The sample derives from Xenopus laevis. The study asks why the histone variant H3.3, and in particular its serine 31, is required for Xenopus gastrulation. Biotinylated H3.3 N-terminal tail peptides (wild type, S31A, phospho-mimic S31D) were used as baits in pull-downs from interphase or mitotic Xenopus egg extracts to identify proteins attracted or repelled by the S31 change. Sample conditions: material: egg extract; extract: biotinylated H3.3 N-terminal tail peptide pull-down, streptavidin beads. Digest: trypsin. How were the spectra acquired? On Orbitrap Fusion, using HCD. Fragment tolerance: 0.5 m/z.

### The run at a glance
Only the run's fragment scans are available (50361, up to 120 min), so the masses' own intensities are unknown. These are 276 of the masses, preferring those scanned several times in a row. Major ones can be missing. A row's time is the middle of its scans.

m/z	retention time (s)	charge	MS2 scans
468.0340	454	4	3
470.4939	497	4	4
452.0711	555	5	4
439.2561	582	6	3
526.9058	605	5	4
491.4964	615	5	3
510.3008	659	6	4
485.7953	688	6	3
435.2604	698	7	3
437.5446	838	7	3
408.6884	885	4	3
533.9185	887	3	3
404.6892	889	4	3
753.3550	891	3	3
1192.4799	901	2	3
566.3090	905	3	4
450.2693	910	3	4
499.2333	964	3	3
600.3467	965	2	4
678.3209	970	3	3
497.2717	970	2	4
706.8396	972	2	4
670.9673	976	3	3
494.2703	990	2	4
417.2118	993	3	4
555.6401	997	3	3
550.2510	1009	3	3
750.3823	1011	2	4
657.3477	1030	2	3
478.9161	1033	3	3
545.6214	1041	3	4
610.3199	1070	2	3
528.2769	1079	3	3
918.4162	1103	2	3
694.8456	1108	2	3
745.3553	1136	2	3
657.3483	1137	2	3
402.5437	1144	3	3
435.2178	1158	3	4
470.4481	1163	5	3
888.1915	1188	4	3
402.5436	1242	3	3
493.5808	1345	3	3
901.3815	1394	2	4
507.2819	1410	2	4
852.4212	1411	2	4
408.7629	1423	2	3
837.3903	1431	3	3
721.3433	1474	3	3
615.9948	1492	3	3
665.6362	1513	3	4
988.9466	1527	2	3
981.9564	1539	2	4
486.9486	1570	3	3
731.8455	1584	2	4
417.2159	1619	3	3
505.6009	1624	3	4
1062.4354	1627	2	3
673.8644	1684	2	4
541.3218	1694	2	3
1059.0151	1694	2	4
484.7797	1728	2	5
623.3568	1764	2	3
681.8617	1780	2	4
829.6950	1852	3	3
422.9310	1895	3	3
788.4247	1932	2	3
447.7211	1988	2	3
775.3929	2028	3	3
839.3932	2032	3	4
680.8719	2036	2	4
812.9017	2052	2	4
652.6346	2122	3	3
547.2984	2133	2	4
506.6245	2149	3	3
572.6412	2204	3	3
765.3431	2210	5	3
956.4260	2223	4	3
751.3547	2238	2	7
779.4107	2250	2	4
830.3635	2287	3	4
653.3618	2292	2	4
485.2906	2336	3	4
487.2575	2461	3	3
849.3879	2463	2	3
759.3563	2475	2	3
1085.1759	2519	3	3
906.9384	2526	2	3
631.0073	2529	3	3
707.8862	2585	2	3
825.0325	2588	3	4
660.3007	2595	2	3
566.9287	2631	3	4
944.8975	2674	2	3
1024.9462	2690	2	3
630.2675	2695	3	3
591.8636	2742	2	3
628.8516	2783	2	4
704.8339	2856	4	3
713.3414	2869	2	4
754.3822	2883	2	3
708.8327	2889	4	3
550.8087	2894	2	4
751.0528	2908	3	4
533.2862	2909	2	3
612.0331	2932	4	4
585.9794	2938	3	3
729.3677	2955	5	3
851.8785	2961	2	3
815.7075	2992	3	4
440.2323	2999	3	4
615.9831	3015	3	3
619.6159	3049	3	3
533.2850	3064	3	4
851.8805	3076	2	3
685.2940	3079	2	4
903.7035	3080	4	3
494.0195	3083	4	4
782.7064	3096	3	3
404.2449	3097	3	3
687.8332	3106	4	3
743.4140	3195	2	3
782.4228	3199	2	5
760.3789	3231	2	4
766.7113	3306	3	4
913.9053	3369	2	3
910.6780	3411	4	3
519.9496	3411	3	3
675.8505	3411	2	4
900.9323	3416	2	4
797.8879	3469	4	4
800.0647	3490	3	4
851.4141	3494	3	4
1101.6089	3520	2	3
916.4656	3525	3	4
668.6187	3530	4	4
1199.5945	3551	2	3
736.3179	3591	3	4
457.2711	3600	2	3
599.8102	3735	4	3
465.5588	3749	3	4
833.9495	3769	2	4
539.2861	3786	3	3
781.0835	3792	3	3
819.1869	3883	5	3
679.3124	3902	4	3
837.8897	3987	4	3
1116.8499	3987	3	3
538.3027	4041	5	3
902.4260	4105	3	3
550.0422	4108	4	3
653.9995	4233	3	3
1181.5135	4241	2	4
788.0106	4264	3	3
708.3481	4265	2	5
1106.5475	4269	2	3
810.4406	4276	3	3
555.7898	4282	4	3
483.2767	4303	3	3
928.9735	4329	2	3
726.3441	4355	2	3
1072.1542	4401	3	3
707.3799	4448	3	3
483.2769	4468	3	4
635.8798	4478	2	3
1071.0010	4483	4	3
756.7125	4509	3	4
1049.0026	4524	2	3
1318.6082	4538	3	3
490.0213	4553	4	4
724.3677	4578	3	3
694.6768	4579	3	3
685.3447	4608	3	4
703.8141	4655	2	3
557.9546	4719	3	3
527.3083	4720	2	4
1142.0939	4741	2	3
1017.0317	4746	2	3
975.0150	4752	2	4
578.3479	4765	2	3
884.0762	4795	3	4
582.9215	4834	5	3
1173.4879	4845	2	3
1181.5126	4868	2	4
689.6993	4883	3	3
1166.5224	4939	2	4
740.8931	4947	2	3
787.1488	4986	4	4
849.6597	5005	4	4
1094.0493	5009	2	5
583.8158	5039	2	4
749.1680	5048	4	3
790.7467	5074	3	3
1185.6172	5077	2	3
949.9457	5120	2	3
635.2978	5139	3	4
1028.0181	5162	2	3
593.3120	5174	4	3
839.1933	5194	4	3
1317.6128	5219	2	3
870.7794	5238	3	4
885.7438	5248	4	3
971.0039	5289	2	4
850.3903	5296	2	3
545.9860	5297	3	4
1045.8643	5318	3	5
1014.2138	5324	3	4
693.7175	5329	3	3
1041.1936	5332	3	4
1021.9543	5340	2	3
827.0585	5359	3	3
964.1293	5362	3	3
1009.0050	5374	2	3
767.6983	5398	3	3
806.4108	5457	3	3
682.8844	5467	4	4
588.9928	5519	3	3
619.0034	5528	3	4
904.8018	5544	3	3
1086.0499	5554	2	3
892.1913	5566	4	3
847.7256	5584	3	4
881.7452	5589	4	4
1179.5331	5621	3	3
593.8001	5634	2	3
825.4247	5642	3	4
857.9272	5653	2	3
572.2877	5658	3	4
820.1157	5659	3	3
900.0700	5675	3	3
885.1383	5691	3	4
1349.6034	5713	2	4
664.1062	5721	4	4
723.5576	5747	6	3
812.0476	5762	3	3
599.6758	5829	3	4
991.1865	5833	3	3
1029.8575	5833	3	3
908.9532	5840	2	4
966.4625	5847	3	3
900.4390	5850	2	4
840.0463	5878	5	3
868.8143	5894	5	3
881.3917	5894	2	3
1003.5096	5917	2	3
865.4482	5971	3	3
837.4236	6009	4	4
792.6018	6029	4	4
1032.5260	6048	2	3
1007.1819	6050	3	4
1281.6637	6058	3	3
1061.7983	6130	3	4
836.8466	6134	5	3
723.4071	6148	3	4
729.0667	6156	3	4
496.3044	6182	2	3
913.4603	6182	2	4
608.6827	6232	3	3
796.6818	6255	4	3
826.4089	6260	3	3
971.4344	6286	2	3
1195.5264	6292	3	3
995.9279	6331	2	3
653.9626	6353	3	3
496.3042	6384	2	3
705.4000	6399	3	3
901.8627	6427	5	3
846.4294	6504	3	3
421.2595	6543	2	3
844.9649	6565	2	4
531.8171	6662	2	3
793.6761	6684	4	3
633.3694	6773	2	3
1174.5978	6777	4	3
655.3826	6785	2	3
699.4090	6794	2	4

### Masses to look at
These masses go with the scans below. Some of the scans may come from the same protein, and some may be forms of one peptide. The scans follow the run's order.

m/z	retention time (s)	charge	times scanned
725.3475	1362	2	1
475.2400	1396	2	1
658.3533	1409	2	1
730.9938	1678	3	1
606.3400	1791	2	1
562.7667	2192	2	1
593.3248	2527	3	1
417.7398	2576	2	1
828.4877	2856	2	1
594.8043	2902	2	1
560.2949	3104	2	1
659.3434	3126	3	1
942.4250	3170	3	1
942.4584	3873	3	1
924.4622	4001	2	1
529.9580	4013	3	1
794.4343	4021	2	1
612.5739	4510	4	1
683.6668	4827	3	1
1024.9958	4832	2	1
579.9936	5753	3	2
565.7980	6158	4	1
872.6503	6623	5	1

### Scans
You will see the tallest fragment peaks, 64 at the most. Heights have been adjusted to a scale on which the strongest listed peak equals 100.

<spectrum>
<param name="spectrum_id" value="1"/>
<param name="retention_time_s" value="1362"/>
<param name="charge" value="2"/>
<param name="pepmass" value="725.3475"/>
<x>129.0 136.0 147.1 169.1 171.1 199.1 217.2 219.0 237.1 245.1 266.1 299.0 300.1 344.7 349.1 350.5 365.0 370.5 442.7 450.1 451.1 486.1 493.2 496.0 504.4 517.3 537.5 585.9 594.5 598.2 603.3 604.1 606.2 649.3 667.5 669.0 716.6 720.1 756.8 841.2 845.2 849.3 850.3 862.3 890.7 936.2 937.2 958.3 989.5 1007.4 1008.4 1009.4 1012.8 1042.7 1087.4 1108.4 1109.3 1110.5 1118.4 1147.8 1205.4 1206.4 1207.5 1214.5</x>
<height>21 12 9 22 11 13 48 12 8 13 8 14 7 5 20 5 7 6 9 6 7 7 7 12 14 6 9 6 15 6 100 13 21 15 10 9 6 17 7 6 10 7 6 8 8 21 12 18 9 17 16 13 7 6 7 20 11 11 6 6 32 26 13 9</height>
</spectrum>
What each peak is: y1 +K = 147.1, y3 +SD = 349.1, y6 +SAV = 606.2, y7 +N = 720.1, y8 +E = 849.3, y9 +S = 936.2, y10 +A = 1007.4, y10²⁺ = 504.4, y11 +T = 1108.4, y12 +P = 1205.4, y12²⁺ = 603.3, b2 +IM = 245.1, y1-H2O = 129.0, b5-H2O = 496.0, a2 = 217.2, a5 = 486.1, y9 isotope = 937.2, y11 isotope = 1109.3, y12 isotope = 1206.4
Possible peptides:
- IMPTASENSAVSDK (confidence 99%)
From: Lipopolysaccharide-responsive and beige-like anchor protein isoform X1 (LOC108699406, A0A8J1MUL7)

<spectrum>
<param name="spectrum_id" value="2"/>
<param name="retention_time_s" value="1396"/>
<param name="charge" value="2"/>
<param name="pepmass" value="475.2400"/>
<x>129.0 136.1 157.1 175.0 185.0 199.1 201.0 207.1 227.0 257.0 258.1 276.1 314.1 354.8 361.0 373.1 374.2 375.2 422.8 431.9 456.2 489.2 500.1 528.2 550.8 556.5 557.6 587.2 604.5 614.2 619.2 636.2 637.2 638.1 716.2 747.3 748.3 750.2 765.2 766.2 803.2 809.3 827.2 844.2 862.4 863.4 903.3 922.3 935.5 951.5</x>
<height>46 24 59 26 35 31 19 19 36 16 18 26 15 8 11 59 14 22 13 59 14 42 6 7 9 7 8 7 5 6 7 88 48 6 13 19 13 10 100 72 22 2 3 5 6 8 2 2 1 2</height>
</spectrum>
What each peak is: y1 +R = 175.0, y2 +T = 276.1, y3 +V = 375.2, y4 +N = 489.2, y5 +F = 636.2, y6 +E = 765.2, y7 +P = 862.4, y7²⁺ = 431.9, b2 +SP = 185.0, b3 +E = 314.1, y2-H2O = 258.1, y5-NH3 = 619.2, y7-H2O = 844.2, y7-H2O²⁺ = 422.8, a2 = 157.1, y6-H2O or a7 = 747.3, y5 isotope = 637.2
Possible peptides:
- SPEFNVTR (confidence 99%)
From: Sorting nexin (snx5.S, A0A1L8G1U3)

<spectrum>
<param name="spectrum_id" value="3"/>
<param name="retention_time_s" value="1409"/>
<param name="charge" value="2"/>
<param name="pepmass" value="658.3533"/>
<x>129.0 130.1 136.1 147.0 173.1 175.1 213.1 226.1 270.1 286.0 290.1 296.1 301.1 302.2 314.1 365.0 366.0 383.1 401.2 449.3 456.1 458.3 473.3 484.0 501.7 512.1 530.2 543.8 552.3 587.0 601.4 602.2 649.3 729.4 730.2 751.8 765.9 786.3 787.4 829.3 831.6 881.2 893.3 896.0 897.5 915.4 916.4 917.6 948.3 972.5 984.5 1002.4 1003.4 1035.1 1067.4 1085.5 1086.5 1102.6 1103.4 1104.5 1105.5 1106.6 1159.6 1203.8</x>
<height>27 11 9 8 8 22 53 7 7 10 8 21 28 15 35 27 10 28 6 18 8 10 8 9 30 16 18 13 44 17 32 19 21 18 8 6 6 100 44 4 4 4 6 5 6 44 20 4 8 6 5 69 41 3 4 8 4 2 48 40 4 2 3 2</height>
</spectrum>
What each peak is: y1 +R = 175.1, y4 +GLK = 473.3, y8 = 729.4, y8²⁺ = 365.0, y9 +G = 786.3, y10 +E = 915.4, y10²⁺ = 458.3, y11 +S = 1002.4, y11²⁺ = 501.7, y12 +T = 1103.4, y12²⁺ = 552.3, b2 +[Acetyl]-AV = 213.1, b3 +T = 314.1, b4 +S = 401.2, b5 +E = 530.2, y4-NH3 = 456.1, y10-H2O = 897.5, y10-H2O²⁺ = 449.3, y11-H2O = 984.5, y12-H2O = 1085.5, b3-H2O = 296.1, b4-H2O = 383.1, b5-H2O = 512.1, a3 = 286.0, y6 or y13²⁺ = 601.4, parent-H2O²⁺ = 649.3, y8 isotope = 730.2, y9 isotope = 787.4, y10 isotope = 916.4, y11 isotope = 1003.4, y12 isotope = 1104.5
Possible peptides:
- [Acetyl]-AVTSEGAGGAGLKR (confidence 99%)
From: Prefoldin subunit 3 (XELAEV_18038786mg, A0A974H786)

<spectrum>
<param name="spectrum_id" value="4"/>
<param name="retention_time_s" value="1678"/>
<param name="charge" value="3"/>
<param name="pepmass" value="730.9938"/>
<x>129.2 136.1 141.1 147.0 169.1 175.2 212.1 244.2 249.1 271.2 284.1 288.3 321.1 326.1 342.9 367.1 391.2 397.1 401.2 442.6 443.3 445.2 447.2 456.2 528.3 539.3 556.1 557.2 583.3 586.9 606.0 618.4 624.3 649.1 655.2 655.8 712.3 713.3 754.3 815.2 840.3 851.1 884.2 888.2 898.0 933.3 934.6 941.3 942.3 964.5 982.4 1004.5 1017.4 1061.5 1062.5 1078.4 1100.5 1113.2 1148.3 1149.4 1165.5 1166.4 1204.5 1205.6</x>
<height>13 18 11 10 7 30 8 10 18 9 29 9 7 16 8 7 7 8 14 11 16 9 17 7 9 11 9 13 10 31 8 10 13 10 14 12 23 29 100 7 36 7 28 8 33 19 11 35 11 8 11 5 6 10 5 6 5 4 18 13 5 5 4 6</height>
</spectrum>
What each peak is: y1 +R = 175.2, y4 +GSQ = 447.2, y9 = 884.2, y9²⁺ = 442.6, y10 +G = 941.3, y11 +H = 1078.4, y12 +S = 1165.5, y12²⁺ = 583.3, y16²⁺ = 754.3, y18²⁺ +TA = 840.3, y19²⁺ +D = 898.0, y20²⁺ +A = 933.3, y21²⁺ +P = 982.4, y21³⁺ = 655.2, b3 +[Acetyl]-ADP = 326.1, b4 +A = 397.1, b8²⁺ = 391.2, b12²⁺ = 557.2, b18²⁺ = 815.2, y11-NH3 = 1061.5, y10 isotope = 942.3, y11-NH3 isotope = 1062.5
Possible peptides:
- [Acetyl]-ADPADTAPSSASHGPPAGDGSQR (confidence 99%)
From: a variant or close relative of (E3-independent) E2 ubiquitin-conjugating enzyme (XELAEV_18044094mg, A0A974BYU7)

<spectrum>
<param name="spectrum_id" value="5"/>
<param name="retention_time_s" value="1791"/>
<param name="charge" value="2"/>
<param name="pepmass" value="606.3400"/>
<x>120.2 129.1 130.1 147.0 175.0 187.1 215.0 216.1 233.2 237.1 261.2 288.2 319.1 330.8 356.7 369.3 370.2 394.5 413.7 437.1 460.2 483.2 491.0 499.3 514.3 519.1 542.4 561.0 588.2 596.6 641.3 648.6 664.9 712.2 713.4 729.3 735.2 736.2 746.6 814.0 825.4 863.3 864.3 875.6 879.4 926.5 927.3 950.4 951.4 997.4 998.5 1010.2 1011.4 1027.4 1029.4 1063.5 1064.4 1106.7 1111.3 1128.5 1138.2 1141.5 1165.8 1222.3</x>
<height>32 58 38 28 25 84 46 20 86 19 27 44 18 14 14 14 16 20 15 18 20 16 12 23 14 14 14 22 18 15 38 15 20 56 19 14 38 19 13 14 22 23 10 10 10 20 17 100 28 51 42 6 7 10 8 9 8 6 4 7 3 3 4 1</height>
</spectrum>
What each peak is: y1 +R = 175.0, y2 +L = 288.2, y5 +THD = 641.3, y6 +A = 712.2, y6²⁺ = 356.7, y7 +I = 825.4, y8 +T = 926.5, y9 +A = 997.4, y9²⁺ = 499.3, b2 +TL = 215.0, a2 = 187.1, y6 isotope = 713.4
Possible peptides:
- TLATIATHDLR (confidence 99%)
From: Leucine rich repeat containing 47 L homeolog (lrrc47.L, Q7T0Y0)

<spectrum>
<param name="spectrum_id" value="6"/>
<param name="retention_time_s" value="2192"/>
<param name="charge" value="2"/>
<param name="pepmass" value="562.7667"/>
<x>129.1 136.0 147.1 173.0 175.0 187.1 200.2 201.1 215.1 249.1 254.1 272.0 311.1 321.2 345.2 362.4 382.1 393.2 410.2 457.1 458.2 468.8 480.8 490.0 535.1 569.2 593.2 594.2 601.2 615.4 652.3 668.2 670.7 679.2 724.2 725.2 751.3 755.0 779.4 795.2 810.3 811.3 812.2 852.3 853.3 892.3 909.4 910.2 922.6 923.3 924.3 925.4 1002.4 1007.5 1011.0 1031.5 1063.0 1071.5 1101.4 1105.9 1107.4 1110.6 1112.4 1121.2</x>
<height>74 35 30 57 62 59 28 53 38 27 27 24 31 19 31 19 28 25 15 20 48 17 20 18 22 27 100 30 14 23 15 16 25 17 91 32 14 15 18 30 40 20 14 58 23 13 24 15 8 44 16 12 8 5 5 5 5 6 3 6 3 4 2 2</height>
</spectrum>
What each peak is: y1 +R = 175.0, y3 +FA = 393.2, y5 +AE = 593.2, y6 +M = 724.2, y7 +A = 795.2, y8 +G = 852.3, y9 +A = 923.3, b2 +EA = 201.1, b3 +A = 272.0, b3-H2O = 254.1, b4-H2O = 311.1, b5-H2O = 382.1, a2 = 173.0, y5 isotope = 594.2, y6 isotope = 725.2, y8 isotope = 853.3, y9 isotope = 924.3
Possible peptides:
- EAAGAMAEFAR selected as M+1 (confidence 99%)
From: Phosphopantothenate--cysteine ligase (XELAEV_18035701mg, A0A974CGH5)

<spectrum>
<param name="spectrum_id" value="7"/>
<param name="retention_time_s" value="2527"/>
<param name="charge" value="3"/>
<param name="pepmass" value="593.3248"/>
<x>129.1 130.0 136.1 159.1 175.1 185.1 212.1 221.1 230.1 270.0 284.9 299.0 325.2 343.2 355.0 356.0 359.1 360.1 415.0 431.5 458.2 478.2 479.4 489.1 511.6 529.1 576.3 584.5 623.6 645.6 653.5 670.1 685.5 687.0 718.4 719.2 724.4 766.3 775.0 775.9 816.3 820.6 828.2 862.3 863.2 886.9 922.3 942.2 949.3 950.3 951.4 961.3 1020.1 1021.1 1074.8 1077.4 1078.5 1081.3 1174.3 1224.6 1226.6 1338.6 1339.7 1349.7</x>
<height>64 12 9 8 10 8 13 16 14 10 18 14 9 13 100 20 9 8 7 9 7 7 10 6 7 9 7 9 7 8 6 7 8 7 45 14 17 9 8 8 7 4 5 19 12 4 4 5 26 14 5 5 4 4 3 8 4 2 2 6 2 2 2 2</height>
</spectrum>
Compared with scan 2, this peptide measures about 828.49 Da heavier. Recurring here: scan 2's y1, y4, y7 and y7²⁺.
What each peak is: y1 +R = 175.1, y4 +NVT = 489.1, y7 +PEF = 862.3, y7²⁺ = 431.5, y8 +S = 949.3, y10 +FK = 1224.6, y11 +N = 1338.6, y12²⁺ +P = 718.4, y12³⁺ = 479.4, y13²⁺ +L = 775.0, b2 +TK = 230.1, b3 +L = 343.2, b4²⁺ +P = 221.1, b11²⁺ = 645.6, b2-H2O = 212.1, b3-H2O = 325.2, y13-NH3²⁺ or y13-H2O²⁺ = 766.3, y7 isotope = 863.2, y8 isotope = 950.3, y11 isotope = 1339.7
Possible peptides:
- TKLPNFKSPEFNVTR (confidence 99%)
From: Sorting nexin (snx5.S, A0A1L8G1U3)

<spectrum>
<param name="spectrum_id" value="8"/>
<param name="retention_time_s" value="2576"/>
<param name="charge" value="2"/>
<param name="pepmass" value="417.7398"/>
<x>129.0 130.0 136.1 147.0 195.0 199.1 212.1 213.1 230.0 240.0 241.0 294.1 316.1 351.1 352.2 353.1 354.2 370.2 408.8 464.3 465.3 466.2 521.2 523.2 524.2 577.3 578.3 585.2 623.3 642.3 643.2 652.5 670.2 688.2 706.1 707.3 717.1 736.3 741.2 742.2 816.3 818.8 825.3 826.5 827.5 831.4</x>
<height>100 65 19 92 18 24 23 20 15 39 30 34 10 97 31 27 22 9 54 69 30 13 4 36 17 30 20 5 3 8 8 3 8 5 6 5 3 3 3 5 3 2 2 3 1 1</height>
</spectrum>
What each peak is: y1 +K = 147.0, y2 +F = 294.1, y3 +G = 351.1, y4 +L = 464.3, y5 +L = 577.3, b6 = 688.2, y1-H2O = 129.0, b2-H2O = 240.0, b5-H2O = 523.2, b6-H2O = 670.2, a2 = 230.0, parent-H2O²⁺ = 408.8, y3 isotope = 352.2
Possible peptides:
- QELLGFK (confidence 98%)
From: Sorting nexin (snx5.S, A0A1L8G1U3)

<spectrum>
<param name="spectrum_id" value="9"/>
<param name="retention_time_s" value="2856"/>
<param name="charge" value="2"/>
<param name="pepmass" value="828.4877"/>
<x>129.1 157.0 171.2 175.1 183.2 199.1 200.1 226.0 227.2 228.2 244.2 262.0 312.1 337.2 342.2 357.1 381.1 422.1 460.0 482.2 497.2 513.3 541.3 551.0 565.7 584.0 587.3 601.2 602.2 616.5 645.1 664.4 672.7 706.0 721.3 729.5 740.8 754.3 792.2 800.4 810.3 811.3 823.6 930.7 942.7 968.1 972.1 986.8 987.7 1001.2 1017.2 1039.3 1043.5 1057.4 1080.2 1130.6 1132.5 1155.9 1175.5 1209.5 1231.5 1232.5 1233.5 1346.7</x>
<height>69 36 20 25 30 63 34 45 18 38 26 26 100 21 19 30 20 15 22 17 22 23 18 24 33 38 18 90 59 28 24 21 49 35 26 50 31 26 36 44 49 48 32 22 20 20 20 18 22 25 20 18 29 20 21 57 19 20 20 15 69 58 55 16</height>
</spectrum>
What each peak is: y1 +R = 175.1, y2 +S = 262.0, y5 +PLE = 601.2, y10 = 1043.5, y11 +S = 1130.6, y11²⁺ = 565.7, y12 +T = 1231.5, y12²⁺ = 616.5, y13²⁺ +I = 672.7, y14²⁺ +L = 729.5, b2 +VV = 199.1, b3 +L = 312.1, y1-H2O = 157.0, y10-H2O²⁺ = 513.3, a2 = 171.2, b9-H2O or y7-H2O = 810.3, y12 isotope = 1232.5
Possible peptides:
- VVLITSGGTKVPLESR (confidence 99%)
From: Phosphopantothenate--cysteine ligase (XELAEV_18035701mg, A0A974CGH5)

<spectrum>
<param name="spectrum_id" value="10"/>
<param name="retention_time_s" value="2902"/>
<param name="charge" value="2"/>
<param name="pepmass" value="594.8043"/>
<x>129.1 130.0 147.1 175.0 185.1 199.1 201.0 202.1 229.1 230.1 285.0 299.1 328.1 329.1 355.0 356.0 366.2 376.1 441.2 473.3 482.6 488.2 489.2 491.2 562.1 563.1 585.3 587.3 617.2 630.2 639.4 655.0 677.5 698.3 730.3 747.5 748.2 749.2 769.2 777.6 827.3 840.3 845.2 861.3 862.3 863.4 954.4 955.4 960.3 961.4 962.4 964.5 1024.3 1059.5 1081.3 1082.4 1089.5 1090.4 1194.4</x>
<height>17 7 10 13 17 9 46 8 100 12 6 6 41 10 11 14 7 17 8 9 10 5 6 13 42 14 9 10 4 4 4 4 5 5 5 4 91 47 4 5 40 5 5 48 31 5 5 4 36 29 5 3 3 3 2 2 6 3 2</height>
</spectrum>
What each peak is: y1 +R = 175.0, y3 +NS = 376.1, y4 +D = 491.2, y5 +A = 562.1, y6 +W = 748.2, y7 +I = 861.3, y8 +V = 960.3, y9 +E = 1089.5, b2 +VE = 229.1, b3 +V = 328.1, b4 +I = 441.2, b6 +WA = 698.3, y6-H2O = 730.3, a2 = 201.0, y5 isotope = 563.1, y6 isotope = 749.2, y7 isotope = 862.3, y9 isotope = 1090.4
Possible peptides:
- VEVIWADNSR (confidence 99%)
From: (E3-independent) E2 ubiquitin-conjugating enzyme (XELAEV_18044094mg, A0A974BYU7)

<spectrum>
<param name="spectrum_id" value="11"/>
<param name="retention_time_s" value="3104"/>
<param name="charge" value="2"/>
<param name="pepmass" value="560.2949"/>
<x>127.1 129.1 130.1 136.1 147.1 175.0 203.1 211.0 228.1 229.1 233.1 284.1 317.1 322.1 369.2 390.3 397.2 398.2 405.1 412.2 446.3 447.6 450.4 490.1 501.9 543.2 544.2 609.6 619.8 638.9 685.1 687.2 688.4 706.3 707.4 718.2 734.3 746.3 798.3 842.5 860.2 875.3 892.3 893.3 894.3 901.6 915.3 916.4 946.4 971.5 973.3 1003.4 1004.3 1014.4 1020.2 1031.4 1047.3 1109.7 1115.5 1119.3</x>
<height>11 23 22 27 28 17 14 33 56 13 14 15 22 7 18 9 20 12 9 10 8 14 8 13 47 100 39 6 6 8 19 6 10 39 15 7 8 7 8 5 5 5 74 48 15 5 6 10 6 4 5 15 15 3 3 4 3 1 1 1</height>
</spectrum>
What each peak is: y1 +K = 147.1, y3 +GI = 317.1, y4 +E = 446.3, y5 +P = 543.2, y6 +Y = 706.3, y7 +W = 892.3, b2 +VQ = 228.1, b7 = 860.2, b8 +I = 973.3, y1-H2O = 129.1, y7-NH3 = 875.3, y8-NH3 = 1003.4, y8-H2O²⁺ = 501.9, b2-NH3 = 211.0, b3-NH3 = 397.2, immonium Y = 136.1, y5 isotope = 544.2, y6 isotope = 707.4, y7 isotope = 893.3
Possible peptides:
- VQWYPEGIK (confidence 99%)
From: (E3-independent) E2 ubiquitin-conjugating enzyme (XELAEV_18044094mg, A0A974BYU7)

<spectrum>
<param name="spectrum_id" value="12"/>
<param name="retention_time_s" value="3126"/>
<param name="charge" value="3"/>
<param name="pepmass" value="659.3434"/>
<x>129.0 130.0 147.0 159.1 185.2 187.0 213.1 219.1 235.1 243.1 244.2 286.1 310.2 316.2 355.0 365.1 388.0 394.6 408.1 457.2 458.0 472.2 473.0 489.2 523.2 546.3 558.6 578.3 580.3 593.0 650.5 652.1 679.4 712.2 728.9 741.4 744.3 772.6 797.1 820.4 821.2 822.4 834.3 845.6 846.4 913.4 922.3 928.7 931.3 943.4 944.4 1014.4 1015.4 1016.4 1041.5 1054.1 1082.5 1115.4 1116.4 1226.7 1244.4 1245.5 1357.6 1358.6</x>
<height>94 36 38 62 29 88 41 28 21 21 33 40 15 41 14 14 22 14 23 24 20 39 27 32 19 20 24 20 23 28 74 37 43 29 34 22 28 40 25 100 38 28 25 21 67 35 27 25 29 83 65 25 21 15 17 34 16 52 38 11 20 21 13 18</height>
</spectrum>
What each peak is: y1 +K = 147.0, y7 = 846.4, y8 +P = 943.4, y8²⁺ = 472.2, y9 +A = 1014.4, y10 +T = 1115.4, y11 +E = 1244.4, y12 +L = 1357.6, y12²⁺ = 679.4, y13²⁺ +V = 728.9, y14²⁺ +S = 772.6, b2 +GE = 187.0, b3 +V = 286.1, b6²⁺ +FSV = 310.2, y1-H2O = 129.0, a2 = 159.1, y10 isotope = 1116.4
Possible peptides:
- GEVFSVLETAPESHAFKK (confidence 99%)
From: (E3-independent) E2 ubiquitin-conjugating enzyme (XELAEV_18044094mg, A0A974BYU7)

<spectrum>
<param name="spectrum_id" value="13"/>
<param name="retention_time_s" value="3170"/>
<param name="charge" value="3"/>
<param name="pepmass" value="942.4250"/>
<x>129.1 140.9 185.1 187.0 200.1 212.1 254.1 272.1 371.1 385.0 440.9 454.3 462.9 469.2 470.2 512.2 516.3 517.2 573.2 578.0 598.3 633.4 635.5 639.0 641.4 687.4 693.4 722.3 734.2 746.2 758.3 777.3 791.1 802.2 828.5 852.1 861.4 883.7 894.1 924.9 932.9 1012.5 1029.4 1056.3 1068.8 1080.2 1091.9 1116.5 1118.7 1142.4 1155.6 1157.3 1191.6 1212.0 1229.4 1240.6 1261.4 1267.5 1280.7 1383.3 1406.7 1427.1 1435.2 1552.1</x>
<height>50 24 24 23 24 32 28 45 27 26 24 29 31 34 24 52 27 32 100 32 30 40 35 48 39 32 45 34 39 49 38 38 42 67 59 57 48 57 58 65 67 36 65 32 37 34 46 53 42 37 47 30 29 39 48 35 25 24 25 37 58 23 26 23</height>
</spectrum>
What each peak is: none
Possible peptides: none found

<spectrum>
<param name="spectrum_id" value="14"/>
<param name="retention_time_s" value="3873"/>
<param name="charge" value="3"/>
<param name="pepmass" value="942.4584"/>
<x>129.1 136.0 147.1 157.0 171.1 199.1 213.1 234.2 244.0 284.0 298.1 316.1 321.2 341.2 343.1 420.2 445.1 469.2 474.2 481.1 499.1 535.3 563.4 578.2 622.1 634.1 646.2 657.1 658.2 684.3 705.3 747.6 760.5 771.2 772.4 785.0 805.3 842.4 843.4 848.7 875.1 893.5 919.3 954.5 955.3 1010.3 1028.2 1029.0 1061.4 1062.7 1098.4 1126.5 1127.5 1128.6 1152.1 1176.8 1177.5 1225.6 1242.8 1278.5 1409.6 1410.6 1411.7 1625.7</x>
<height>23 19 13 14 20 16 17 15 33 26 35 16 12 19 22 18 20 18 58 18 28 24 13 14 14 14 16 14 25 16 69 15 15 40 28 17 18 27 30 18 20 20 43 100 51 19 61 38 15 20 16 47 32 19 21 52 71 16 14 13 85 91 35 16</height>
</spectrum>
What each peak is: y1 +K = 147.1, y2 +S = 234.2, y3 +S = 321.2, y4 +V = 420.2, y5 +D = 535.3, y6 +V = 634.1, y8 +AH = 842.4, y11 +GQV = 1126.5, y12 +V = 1225.6, y14 +PS = 1409.6, y14²⁺ = 705.3, y17²⁺ +ASQ = 848.7, y19²⁺ +PD = 954.5, y23²⁺ = 1176.8, y23³⁺ = 785.0, b2 +IG = 171.1, b5 +STD = 474.2, y1-H2O = 129.1, y15-H2O²⁺ = 760.5, b4-H2O = 341.2, y7 or b8 = 771.2, y20²⁺ or b21²⁺ = 1028.2, y11 isotope = 1127.5, y14 isotope = 1410.6
Possible peptides:
- IGSTDPEAFPDASQPSVGQVAHVDVSSK (confidence 99%)
From: a variant or close relative of (E3-independent) E2 ubiquitin-conjugating enzyme (XELAEV_18044094mg, A0A974BYU7)

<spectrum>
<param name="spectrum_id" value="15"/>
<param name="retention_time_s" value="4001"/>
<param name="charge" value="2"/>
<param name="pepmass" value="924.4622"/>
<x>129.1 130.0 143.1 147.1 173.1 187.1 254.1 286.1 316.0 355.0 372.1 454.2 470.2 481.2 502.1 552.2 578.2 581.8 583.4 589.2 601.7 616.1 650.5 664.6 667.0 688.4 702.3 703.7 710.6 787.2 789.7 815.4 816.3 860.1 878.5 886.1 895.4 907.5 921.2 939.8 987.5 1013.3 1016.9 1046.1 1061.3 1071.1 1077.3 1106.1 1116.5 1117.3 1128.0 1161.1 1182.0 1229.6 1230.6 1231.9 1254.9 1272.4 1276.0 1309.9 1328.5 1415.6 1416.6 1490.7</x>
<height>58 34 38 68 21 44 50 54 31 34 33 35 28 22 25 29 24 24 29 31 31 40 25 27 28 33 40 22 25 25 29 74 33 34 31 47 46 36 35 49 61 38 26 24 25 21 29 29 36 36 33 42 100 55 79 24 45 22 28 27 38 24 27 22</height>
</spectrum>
Relative to scan 12, this peptide measures about 128.10 Da lighter. Shared peaks include that scan's b2, b3 and y1. Moved by the same mass: scan 12's y8 to 815.4 (y7 here), y10 to 987.5 (y9 here), y11 to 1116.5 (y10 here), y12 to 1229.6 (y11 here).
What each peak is: y1 +K = 147.1, y5 = 589.2, y7 +PE = 815.4, y9 +TA = 987.5, y10 +E = 1116.5, y11 +L = 1229.6, y13 +SV = 1415.6, b2 +GE = 187.1, b3 +V = 286.1, y1-H2O = 129.1, b5-H2O or y4 = 502.1, y7 isotope = 816.3
Possible peptides:
- GEVFSVLETAPESHAFK (confidence 99%)
From: (E3-independent) E2 ubiquitin-conjugating enzyme (XELAEV_18044094mg, A0A974BYU7)

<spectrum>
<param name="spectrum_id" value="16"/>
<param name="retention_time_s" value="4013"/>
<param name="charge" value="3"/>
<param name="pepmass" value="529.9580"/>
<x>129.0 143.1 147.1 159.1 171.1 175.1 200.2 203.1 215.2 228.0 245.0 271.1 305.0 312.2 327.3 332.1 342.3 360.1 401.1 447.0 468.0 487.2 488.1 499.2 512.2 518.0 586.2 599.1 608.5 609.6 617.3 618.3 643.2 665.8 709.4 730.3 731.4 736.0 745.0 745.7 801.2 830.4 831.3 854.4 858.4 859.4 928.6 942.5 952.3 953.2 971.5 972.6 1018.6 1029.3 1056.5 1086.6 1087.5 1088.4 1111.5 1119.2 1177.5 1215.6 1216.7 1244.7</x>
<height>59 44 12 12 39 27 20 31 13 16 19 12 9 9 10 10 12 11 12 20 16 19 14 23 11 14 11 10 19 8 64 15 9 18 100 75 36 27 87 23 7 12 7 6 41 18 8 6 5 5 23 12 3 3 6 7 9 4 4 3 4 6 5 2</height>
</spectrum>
What each peak is: y1 +R = 175.1, y5 = 617.3, y9 = 1086.6, y10 +E = 1215.6, y10²⁺ = 608.5, y11²⁺ +D = 665.8, y12²⁺ +S = 709.4, y13²⁺ +A = 745.0, b2 +VA = 171.1, b8 = 858.4, b9 +L = 971.5, y2-NH3 = 271.1, y13-H2O²⁺ = 736.0, a2 = 143.1, b7 or y6 = 730.3, y5 isotope = 618.3, b8 isotope = 859.4, b9 isotope = 972.6, y10 isotope = 1216.7
Possible peptides:
- VASDEDLKLSELLR (confidence 99%)
From: Sorting nexin (snx5.S, A0A1L8G1U3)

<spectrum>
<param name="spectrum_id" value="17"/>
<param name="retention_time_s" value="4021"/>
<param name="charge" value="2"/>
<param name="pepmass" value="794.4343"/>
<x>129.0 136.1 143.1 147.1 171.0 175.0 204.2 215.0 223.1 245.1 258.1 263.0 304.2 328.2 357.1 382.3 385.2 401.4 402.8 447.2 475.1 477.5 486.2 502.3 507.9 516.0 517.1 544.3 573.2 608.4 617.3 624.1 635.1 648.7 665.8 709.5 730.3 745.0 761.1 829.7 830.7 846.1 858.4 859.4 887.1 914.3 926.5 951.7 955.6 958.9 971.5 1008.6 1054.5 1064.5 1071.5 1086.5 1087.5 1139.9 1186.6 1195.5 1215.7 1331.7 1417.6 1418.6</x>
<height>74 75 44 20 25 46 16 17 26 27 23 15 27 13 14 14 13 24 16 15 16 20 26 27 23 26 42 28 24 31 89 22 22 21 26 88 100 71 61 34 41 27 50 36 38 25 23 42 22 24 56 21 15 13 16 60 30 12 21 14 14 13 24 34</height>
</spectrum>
The same neutral mass as scan 16, at another charge and at about the same time. Shared peaks include scan 16's b2, y1, y9, y10, y10²⁺, y11²⁺, y12²⁺ and y13²⁺.
What each peak is: y1 +R = 175.0, y3 +LL = 401.4, y9 = 1086.5, y10 +E = 1215.7, y10²⁺ = 608.4, y11²⁺ +D = 665.8, y12 +S = 1417.6, y12²⁺ = 709.5, y13²⁺ +A = 745.0, b2 +VA = 171.0, b3 +S = 258.1, b5 +DE = 502.3, a2 = 143.1, b9²⁺ or y8²⁺ = 486.2, y5 or b6 = 617.3, b7 or y6 = 730.3, y7 or b8 = 858.4, y8 or b9 = 971.5, y9 isotope = 1087.5
Possible peptides:
- VASDEDLKLSELLR (confidence 99%)
From: Sorting nexin (snx5.S, A0A1L8G1U3)

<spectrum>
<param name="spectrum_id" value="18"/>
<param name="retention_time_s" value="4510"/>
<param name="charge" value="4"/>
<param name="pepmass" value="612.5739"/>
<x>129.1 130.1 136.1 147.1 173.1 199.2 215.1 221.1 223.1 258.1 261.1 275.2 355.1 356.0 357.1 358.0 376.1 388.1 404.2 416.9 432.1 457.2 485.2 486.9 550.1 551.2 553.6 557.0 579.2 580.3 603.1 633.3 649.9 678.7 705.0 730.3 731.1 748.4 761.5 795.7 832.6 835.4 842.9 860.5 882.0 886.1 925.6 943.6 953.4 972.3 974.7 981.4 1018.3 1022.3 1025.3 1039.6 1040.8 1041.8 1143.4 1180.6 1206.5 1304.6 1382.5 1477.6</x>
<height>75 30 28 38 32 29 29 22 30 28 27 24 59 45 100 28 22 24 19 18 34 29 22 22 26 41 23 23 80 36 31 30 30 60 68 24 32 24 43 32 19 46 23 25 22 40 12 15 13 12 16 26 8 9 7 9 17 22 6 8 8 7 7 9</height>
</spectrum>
What each peak is: y1 +K = 147.1, y2 +Q = 275.2, y3 +L = 388.1, y9 = 1039.6, y13²⁺ = 761.5, y14³⁺ +F = 557.0, b4 = 432.1, b5 +F = 579.2, b12²⁺ = 705.0, b15²⁺ +PVD = 860.5, b17²⁺ +KI = 981.4, y2-NH3 = 258.1, y8-NH3 = 925.6, a1 = 129.1, a4 = 404.2, b17-H2O²⁺ or b17-NH3²⁺ = 972.3, b5 isotope = 580.3
Possible peptides:
- RGFAFVTFDDHDPVDKIVLQK (confidence 99%)
From: Heterogeneous nuclear ribonucleoprotein A2 homolog 1 (P51989)

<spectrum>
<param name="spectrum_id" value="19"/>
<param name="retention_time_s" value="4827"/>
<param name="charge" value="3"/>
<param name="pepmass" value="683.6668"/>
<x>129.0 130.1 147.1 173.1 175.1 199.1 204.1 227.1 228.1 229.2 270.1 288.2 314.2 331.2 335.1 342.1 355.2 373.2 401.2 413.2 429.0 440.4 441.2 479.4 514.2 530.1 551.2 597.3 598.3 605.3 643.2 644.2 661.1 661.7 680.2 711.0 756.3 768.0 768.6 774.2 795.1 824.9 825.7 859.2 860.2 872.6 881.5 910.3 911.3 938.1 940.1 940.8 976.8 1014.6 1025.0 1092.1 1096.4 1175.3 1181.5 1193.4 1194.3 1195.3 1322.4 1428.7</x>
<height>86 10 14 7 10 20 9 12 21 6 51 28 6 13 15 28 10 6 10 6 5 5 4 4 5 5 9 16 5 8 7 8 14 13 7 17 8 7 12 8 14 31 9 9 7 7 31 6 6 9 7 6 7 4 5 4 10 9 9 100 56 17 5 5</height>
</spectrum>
What each peak is: y1 +K = 147.1, y2 +G = 204.1, y3 +M = 335.1, y5 +TD = 551.2, y6 +E = 680.2, y7 +D = 795.1, y8 +D = 910.3, y9 +W = 1096.4, y10 +P = 1193.4, y10²⁺ = 597.3, y11²⁺ +K = 661.1, y12²⁺ +V = 711.0, y13²⁺ +D = 768.6, y14²⁺ +L = 824.9, y15²⁺ +L = 881.5, y16²⁺ +I = 938.1, b2 +SS = 175.1, b3 +I = 288.2, b4 +L = 401.2, b5 +L = 514.2, y1-H2O = 129.0, b3-H2O = 270.1, a4 = 373.2, y10 isotope = 1194.3
Possible peptides:
- SSILLDVKPWDDETDMGK (confidence 99%)
From: Elongation factor 1-beta (eef1b, P30151)

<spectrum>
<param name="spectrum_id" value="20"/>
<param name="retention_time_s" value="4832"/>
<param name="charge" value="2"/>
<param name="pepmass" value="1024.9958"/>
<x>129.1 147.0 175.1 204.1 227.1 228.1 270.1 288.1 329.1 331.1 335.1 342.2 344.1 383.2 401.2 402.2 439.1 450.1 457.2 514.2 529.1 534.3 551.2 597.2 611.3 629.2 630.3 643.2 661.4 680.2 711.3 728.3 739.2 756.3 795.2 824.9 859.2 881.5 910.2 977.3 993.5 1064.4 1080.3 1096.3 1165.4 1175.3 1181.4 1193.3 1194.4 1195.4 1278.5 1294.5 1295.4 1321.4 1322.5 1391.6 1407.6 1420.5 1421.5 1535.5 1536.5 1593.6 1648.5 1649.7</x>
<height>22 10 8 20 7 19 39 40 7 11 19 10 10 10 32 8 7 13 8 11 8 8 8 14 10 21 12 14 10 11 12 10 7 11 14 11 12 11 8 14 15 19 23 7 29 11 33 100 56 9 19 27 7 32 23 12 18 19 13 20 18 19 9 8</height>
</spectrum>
Same neutral mass as scan 19, in a different charge state and at about the same time. The peaks in common include that scan's y7, y8, y9, y10, y10²⁺, y11²⁺, y14²⁺ and y15²⁺.
What each peak is: y2 +GK = 204.1, y3 +M = 335.1, y4 +D = 450.1, y5 +T = 551.2, y6 +E = 680.2, y7 +D = 795.2, y8 +D = 910.2, y9 +W = 1096.3, y10 +P = 1193.3, y10²⁺ = 597.2, y11 +K = 1321.4, y11²⁺ = 661.4, y12 +V = 1420.5, y13 +D = 1535.5, y14 +L = 1648.5, y14²⁺ = 824.9, y15²⁺ +L = 881.5, b3 +SSI = 288.1, b4 +L = 401.2, b5 +L = 514.2, b6 +D = 629.2, b7 +V = 728.3, y10-H2O = 1175.3, b3-H2O = 270.1, b4-H2O = 383.2, b6-H2O = 611.3, y1 or a2 = 147.0, b7-NH3 or y12²⁺ = 711.3, b4 isotope = 402.2, y10 isotope = 1194.4, y11 isotope = 1322.5, y12 isotope = 1421.5, y13 isotope = 1536.5, y14 isotope = 1649.7
Possible peptides:
- SSILLDVKPWDDETDMGK (confidence 99%)
From: Elongation factor 1-beta (eef1b, P30151)

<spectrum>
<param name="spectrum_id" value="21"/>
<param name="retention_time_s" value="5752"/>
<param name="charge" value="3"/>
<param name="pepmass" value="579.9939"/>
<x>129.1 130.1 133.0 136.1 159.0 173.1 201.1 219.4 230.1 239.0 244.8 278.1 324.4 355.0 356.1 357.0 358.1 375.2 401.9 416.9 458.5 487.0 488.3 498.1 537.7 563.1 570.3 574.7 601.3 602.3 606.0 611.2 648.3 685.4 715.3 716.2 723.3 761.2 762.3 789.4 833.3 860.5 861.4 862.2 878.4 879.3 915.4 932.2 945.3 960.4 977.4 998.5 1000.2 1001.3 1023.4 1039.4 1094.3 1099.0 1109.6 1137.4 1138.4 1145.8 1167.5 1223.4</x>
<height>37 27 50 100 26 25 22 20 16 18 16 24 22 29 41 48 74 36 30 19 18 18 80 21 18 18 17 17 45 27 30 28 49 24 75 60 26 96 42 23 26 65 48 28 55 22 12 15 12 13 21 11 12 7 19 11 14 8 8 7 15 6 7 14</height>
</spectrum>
What each peak is: y3 +SLR = 375.2, y4 +L = 488.3, y4²⁺ = 244.8, y5 +L = 601.3, y6 +N = 715.3, y7 +Y = 878.4, y8 +V = 977.4, b5 = 648.3, b6 +I = 761.2, b7 +V = 860.5, b8 +Y = 1023.4, b9 +N = 1137.4, b3-NH3 = 355.0, y6²⁺ or y3-NH3 = 358.1, immonium Y = 136.1, b6 isotope = 762.3, y7 isotope = 879.3
Possible peptides:
- TNRFEIVYNLLSLR (confidence 99%)
From: NADH dehydrogenase [ubiquinone] iron-sulfur protein 3, mitochondrial (XELAEV_18021938mg, A0A974D1D5)

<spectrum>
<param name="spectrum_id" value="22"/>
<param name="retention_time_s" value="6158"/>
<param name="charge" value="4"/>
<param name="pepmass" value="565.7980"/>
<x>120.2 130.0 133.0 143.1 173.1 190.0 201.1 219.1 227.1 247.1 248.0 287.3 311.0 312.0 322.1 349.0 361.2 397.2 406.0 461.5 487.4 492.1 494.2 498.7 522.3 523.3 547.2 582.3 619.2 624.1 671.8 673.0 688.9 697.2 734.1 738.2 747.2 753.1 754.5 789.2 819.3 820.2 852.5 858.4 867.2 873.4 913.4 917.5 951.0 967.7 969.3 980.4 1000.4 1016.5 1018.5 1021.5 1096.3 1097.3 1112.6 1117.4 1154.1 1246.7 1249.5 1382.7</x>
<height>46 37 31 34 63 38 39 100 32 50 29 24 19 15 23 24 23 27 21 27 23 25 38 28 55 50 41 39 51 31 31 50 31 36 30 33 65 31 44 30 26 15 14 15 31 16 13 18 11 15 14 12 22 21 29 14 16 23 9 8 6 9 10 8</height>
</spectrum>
What each peak is: y3 +MKK = 406.0, y5 +AF = 624.1, y6 +E = 753.1, y7 +V = 852.5, y9 +ED = 1096.3, y11²⁺ +FV = 671.8, b5 = 522.3, b6 +P = 619.2, b8 +EA = 819.3, b14²⁺ = 754.5, y16-H2O²⁺ = 917.5, b8 isotope = 820.2
Possible peptides:
- THLGIPEAVFVEDVEAFMKK (confidence 99%)
From: Prefoldin subunit 3 (XELAEV_18038786mg, A0A974H786)

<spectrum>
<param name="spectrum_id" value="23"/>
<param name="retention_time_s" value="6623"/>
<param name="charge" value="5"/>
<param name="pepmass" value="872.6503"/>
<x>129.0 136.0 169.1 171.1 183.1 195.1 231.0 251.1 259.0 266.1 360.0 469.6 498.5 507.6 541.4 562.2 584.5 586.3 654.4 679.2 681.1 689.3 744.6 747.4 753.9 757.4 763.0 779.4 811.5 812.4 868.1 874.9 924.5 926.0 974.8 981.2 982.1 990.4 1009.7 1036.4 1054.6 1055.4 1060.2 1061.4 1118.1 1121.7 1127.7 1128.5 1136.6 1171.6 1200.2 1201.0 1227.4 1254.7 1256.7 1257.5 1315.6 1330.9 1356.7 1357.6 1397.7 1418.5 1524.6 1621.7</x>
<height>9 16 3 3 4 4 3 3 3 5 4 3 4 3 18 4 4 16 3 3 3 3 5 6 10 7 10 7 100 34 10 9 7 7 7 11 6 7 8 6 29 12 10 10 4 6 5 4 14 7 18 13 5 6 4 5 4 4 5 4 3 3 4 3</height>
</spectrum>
What each peak is: y5 = 586.3, y12 = 1356.7, y14 +PA = 1524.6, y14²⁺ = 763.0, y15 +P = 1621.7, y15²⁺ = 811.5, y16²⁺ +I = 868.1, y19²⁺ +GLI = 1009.7, b2 +LH = 251.1, b12²⁺ = 753.9, b14²⁺ +IE = 874.9, b20²⁺ = 1200.2, b21²⁺ +L = 1256.7, y1-H2O = 129.0, y2-NH3 = 259.0, y18²⁺ or b16-H2O²⁺ = 981.2, b8 or b17²⁺ = 1054.6, immonium Y = 136.0, y12 isotope = 1357.6
Possible peptides:
- LHEDFIWLHDSLIETEEYAGLIIPPAPAKPDFDGPREK (confidence 90%)
From: Sorting nexin (snx5.S, A0A1L8G1U3)

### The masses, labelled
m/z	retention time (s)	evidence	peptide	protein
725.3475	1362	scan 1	IMPTASENSAVSDK	Lipopolysaccharide-responsive and beige-like anchor protein isoform X1 (A0A8J1MUL7)
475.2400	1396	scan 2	SPEFNVTR	snx5.S
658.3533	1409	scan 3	[Acetyl]-AVTSEGAGGAGLKR	Prefoldin subunit 3 (A0A974H786)
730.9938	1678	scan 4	[Acetyl]-ADPADTAPSSASHGPPAGDGSQR	a variant or close relative of (E3-independent) E2 ubiquitin-conjugating enzyme (A0A974BYU7)
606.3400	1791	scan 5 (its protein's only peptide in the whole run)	TLATIATHDLR	lrrc47.L (rests on one peptide)
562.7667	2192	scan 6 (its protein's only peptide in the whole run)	EAAGAMAEFAR selected as M+1	Phosphopantothenate--cysteine ligase (A0A974CGH5) (rests on one peptide)
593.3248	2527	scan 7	TKLPNFKSPEFNVTR	snx5.S
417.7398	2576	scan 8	QELLGFK	snx5.S
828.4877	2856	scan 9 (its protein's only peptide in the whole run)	VVLITSGGTKVPLESR	Phosphopantothenate--cysteine ligase (A0A974CGH5) (rests on one peptide)
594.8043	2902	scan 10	VEVIWADNSR	(E3-independent) E2 ubiquitin-conjugating enzyme (A0A974BYU7)
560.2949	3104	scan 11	VQWYPEGIK	(E3-independent) E2 ubiquitin-conjugating enzyme (A0A974BYU7)
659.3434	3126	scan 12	GEVFSVLETAPESHAFKK	(E3-independent) E2 ubiquitin-conjugating enzyme (A0A974BYU7)
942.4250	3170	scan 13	unassigned	-
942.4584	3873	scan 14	IGSTDPEAFPDASQPSVGQVAHVDVSSK	a variant or close relative of (E3-independent) E2 ubiquitin-conjugating enzyme (A0A974BYU7)
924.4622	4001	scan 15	GEVFSVLETAPESHAFK	(E3-independent) E2 ubiquitin-conjugating enzyme (A0A974BYU7)
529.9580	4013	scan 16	VASDEDLKLSELLR	snx5.S
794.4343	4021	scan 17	VASDEDLKLSELLR	snx5.S
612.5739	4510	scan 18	RGFAFVTFDDHDPVDKIVLQK	Heterogeneous nuclear ribonucleoprotein A2 homolog 1 (P51989)
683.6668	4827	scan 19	SSILLDVKPWDDETDMGK	eef1b
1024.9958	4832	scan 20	SSILLDVKPWDDETDMGK	eef1b
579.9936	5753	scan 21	TNRFEIVYNLLSLR	NADH dehydrogenase [ubiquinone] iron-sulfur protein 3, mitochondrial (A0A974D1D5)
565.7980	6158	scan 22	THLGIPEAVFVEDVEAFMKK	Prefoldin subunit 3 (A0A974H786)
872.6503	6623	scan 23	LHEDFIWLHDSLIETEEYAGLIIPPAPAKPDFDGPREK	snx5.S

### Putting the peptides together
- Scans 2, 7, 8, 16, 17 and 23: 5 peptides of Sorting nexin (snx5.S, A0A1L8G1U3). These scans cover residues 67-119, 297-310 and 373-379 of its 418 residues.
- Scans 3 and 22: 2 peptides of Prefoldin subunit 3 (XELAEV_18038786mg, A0A974H786). These scans cover residues 2-35 of its 192 residues.
- Scans 4, 10, 11, 12, 14 and 15: 6 peptides of (E3-independent) E2 ubiquitin-conjugating enzyme (XELAEV_18044094mg, A0A974BYU7) or of its close relatives.
- Scans 6 and 9: 2 peptides of Phosphopantothenate--cysteine ligase (XELAEV_18035701mg, A0A974CGH5). These scans cover residues 79-89 and 98-113 of its 380 residues.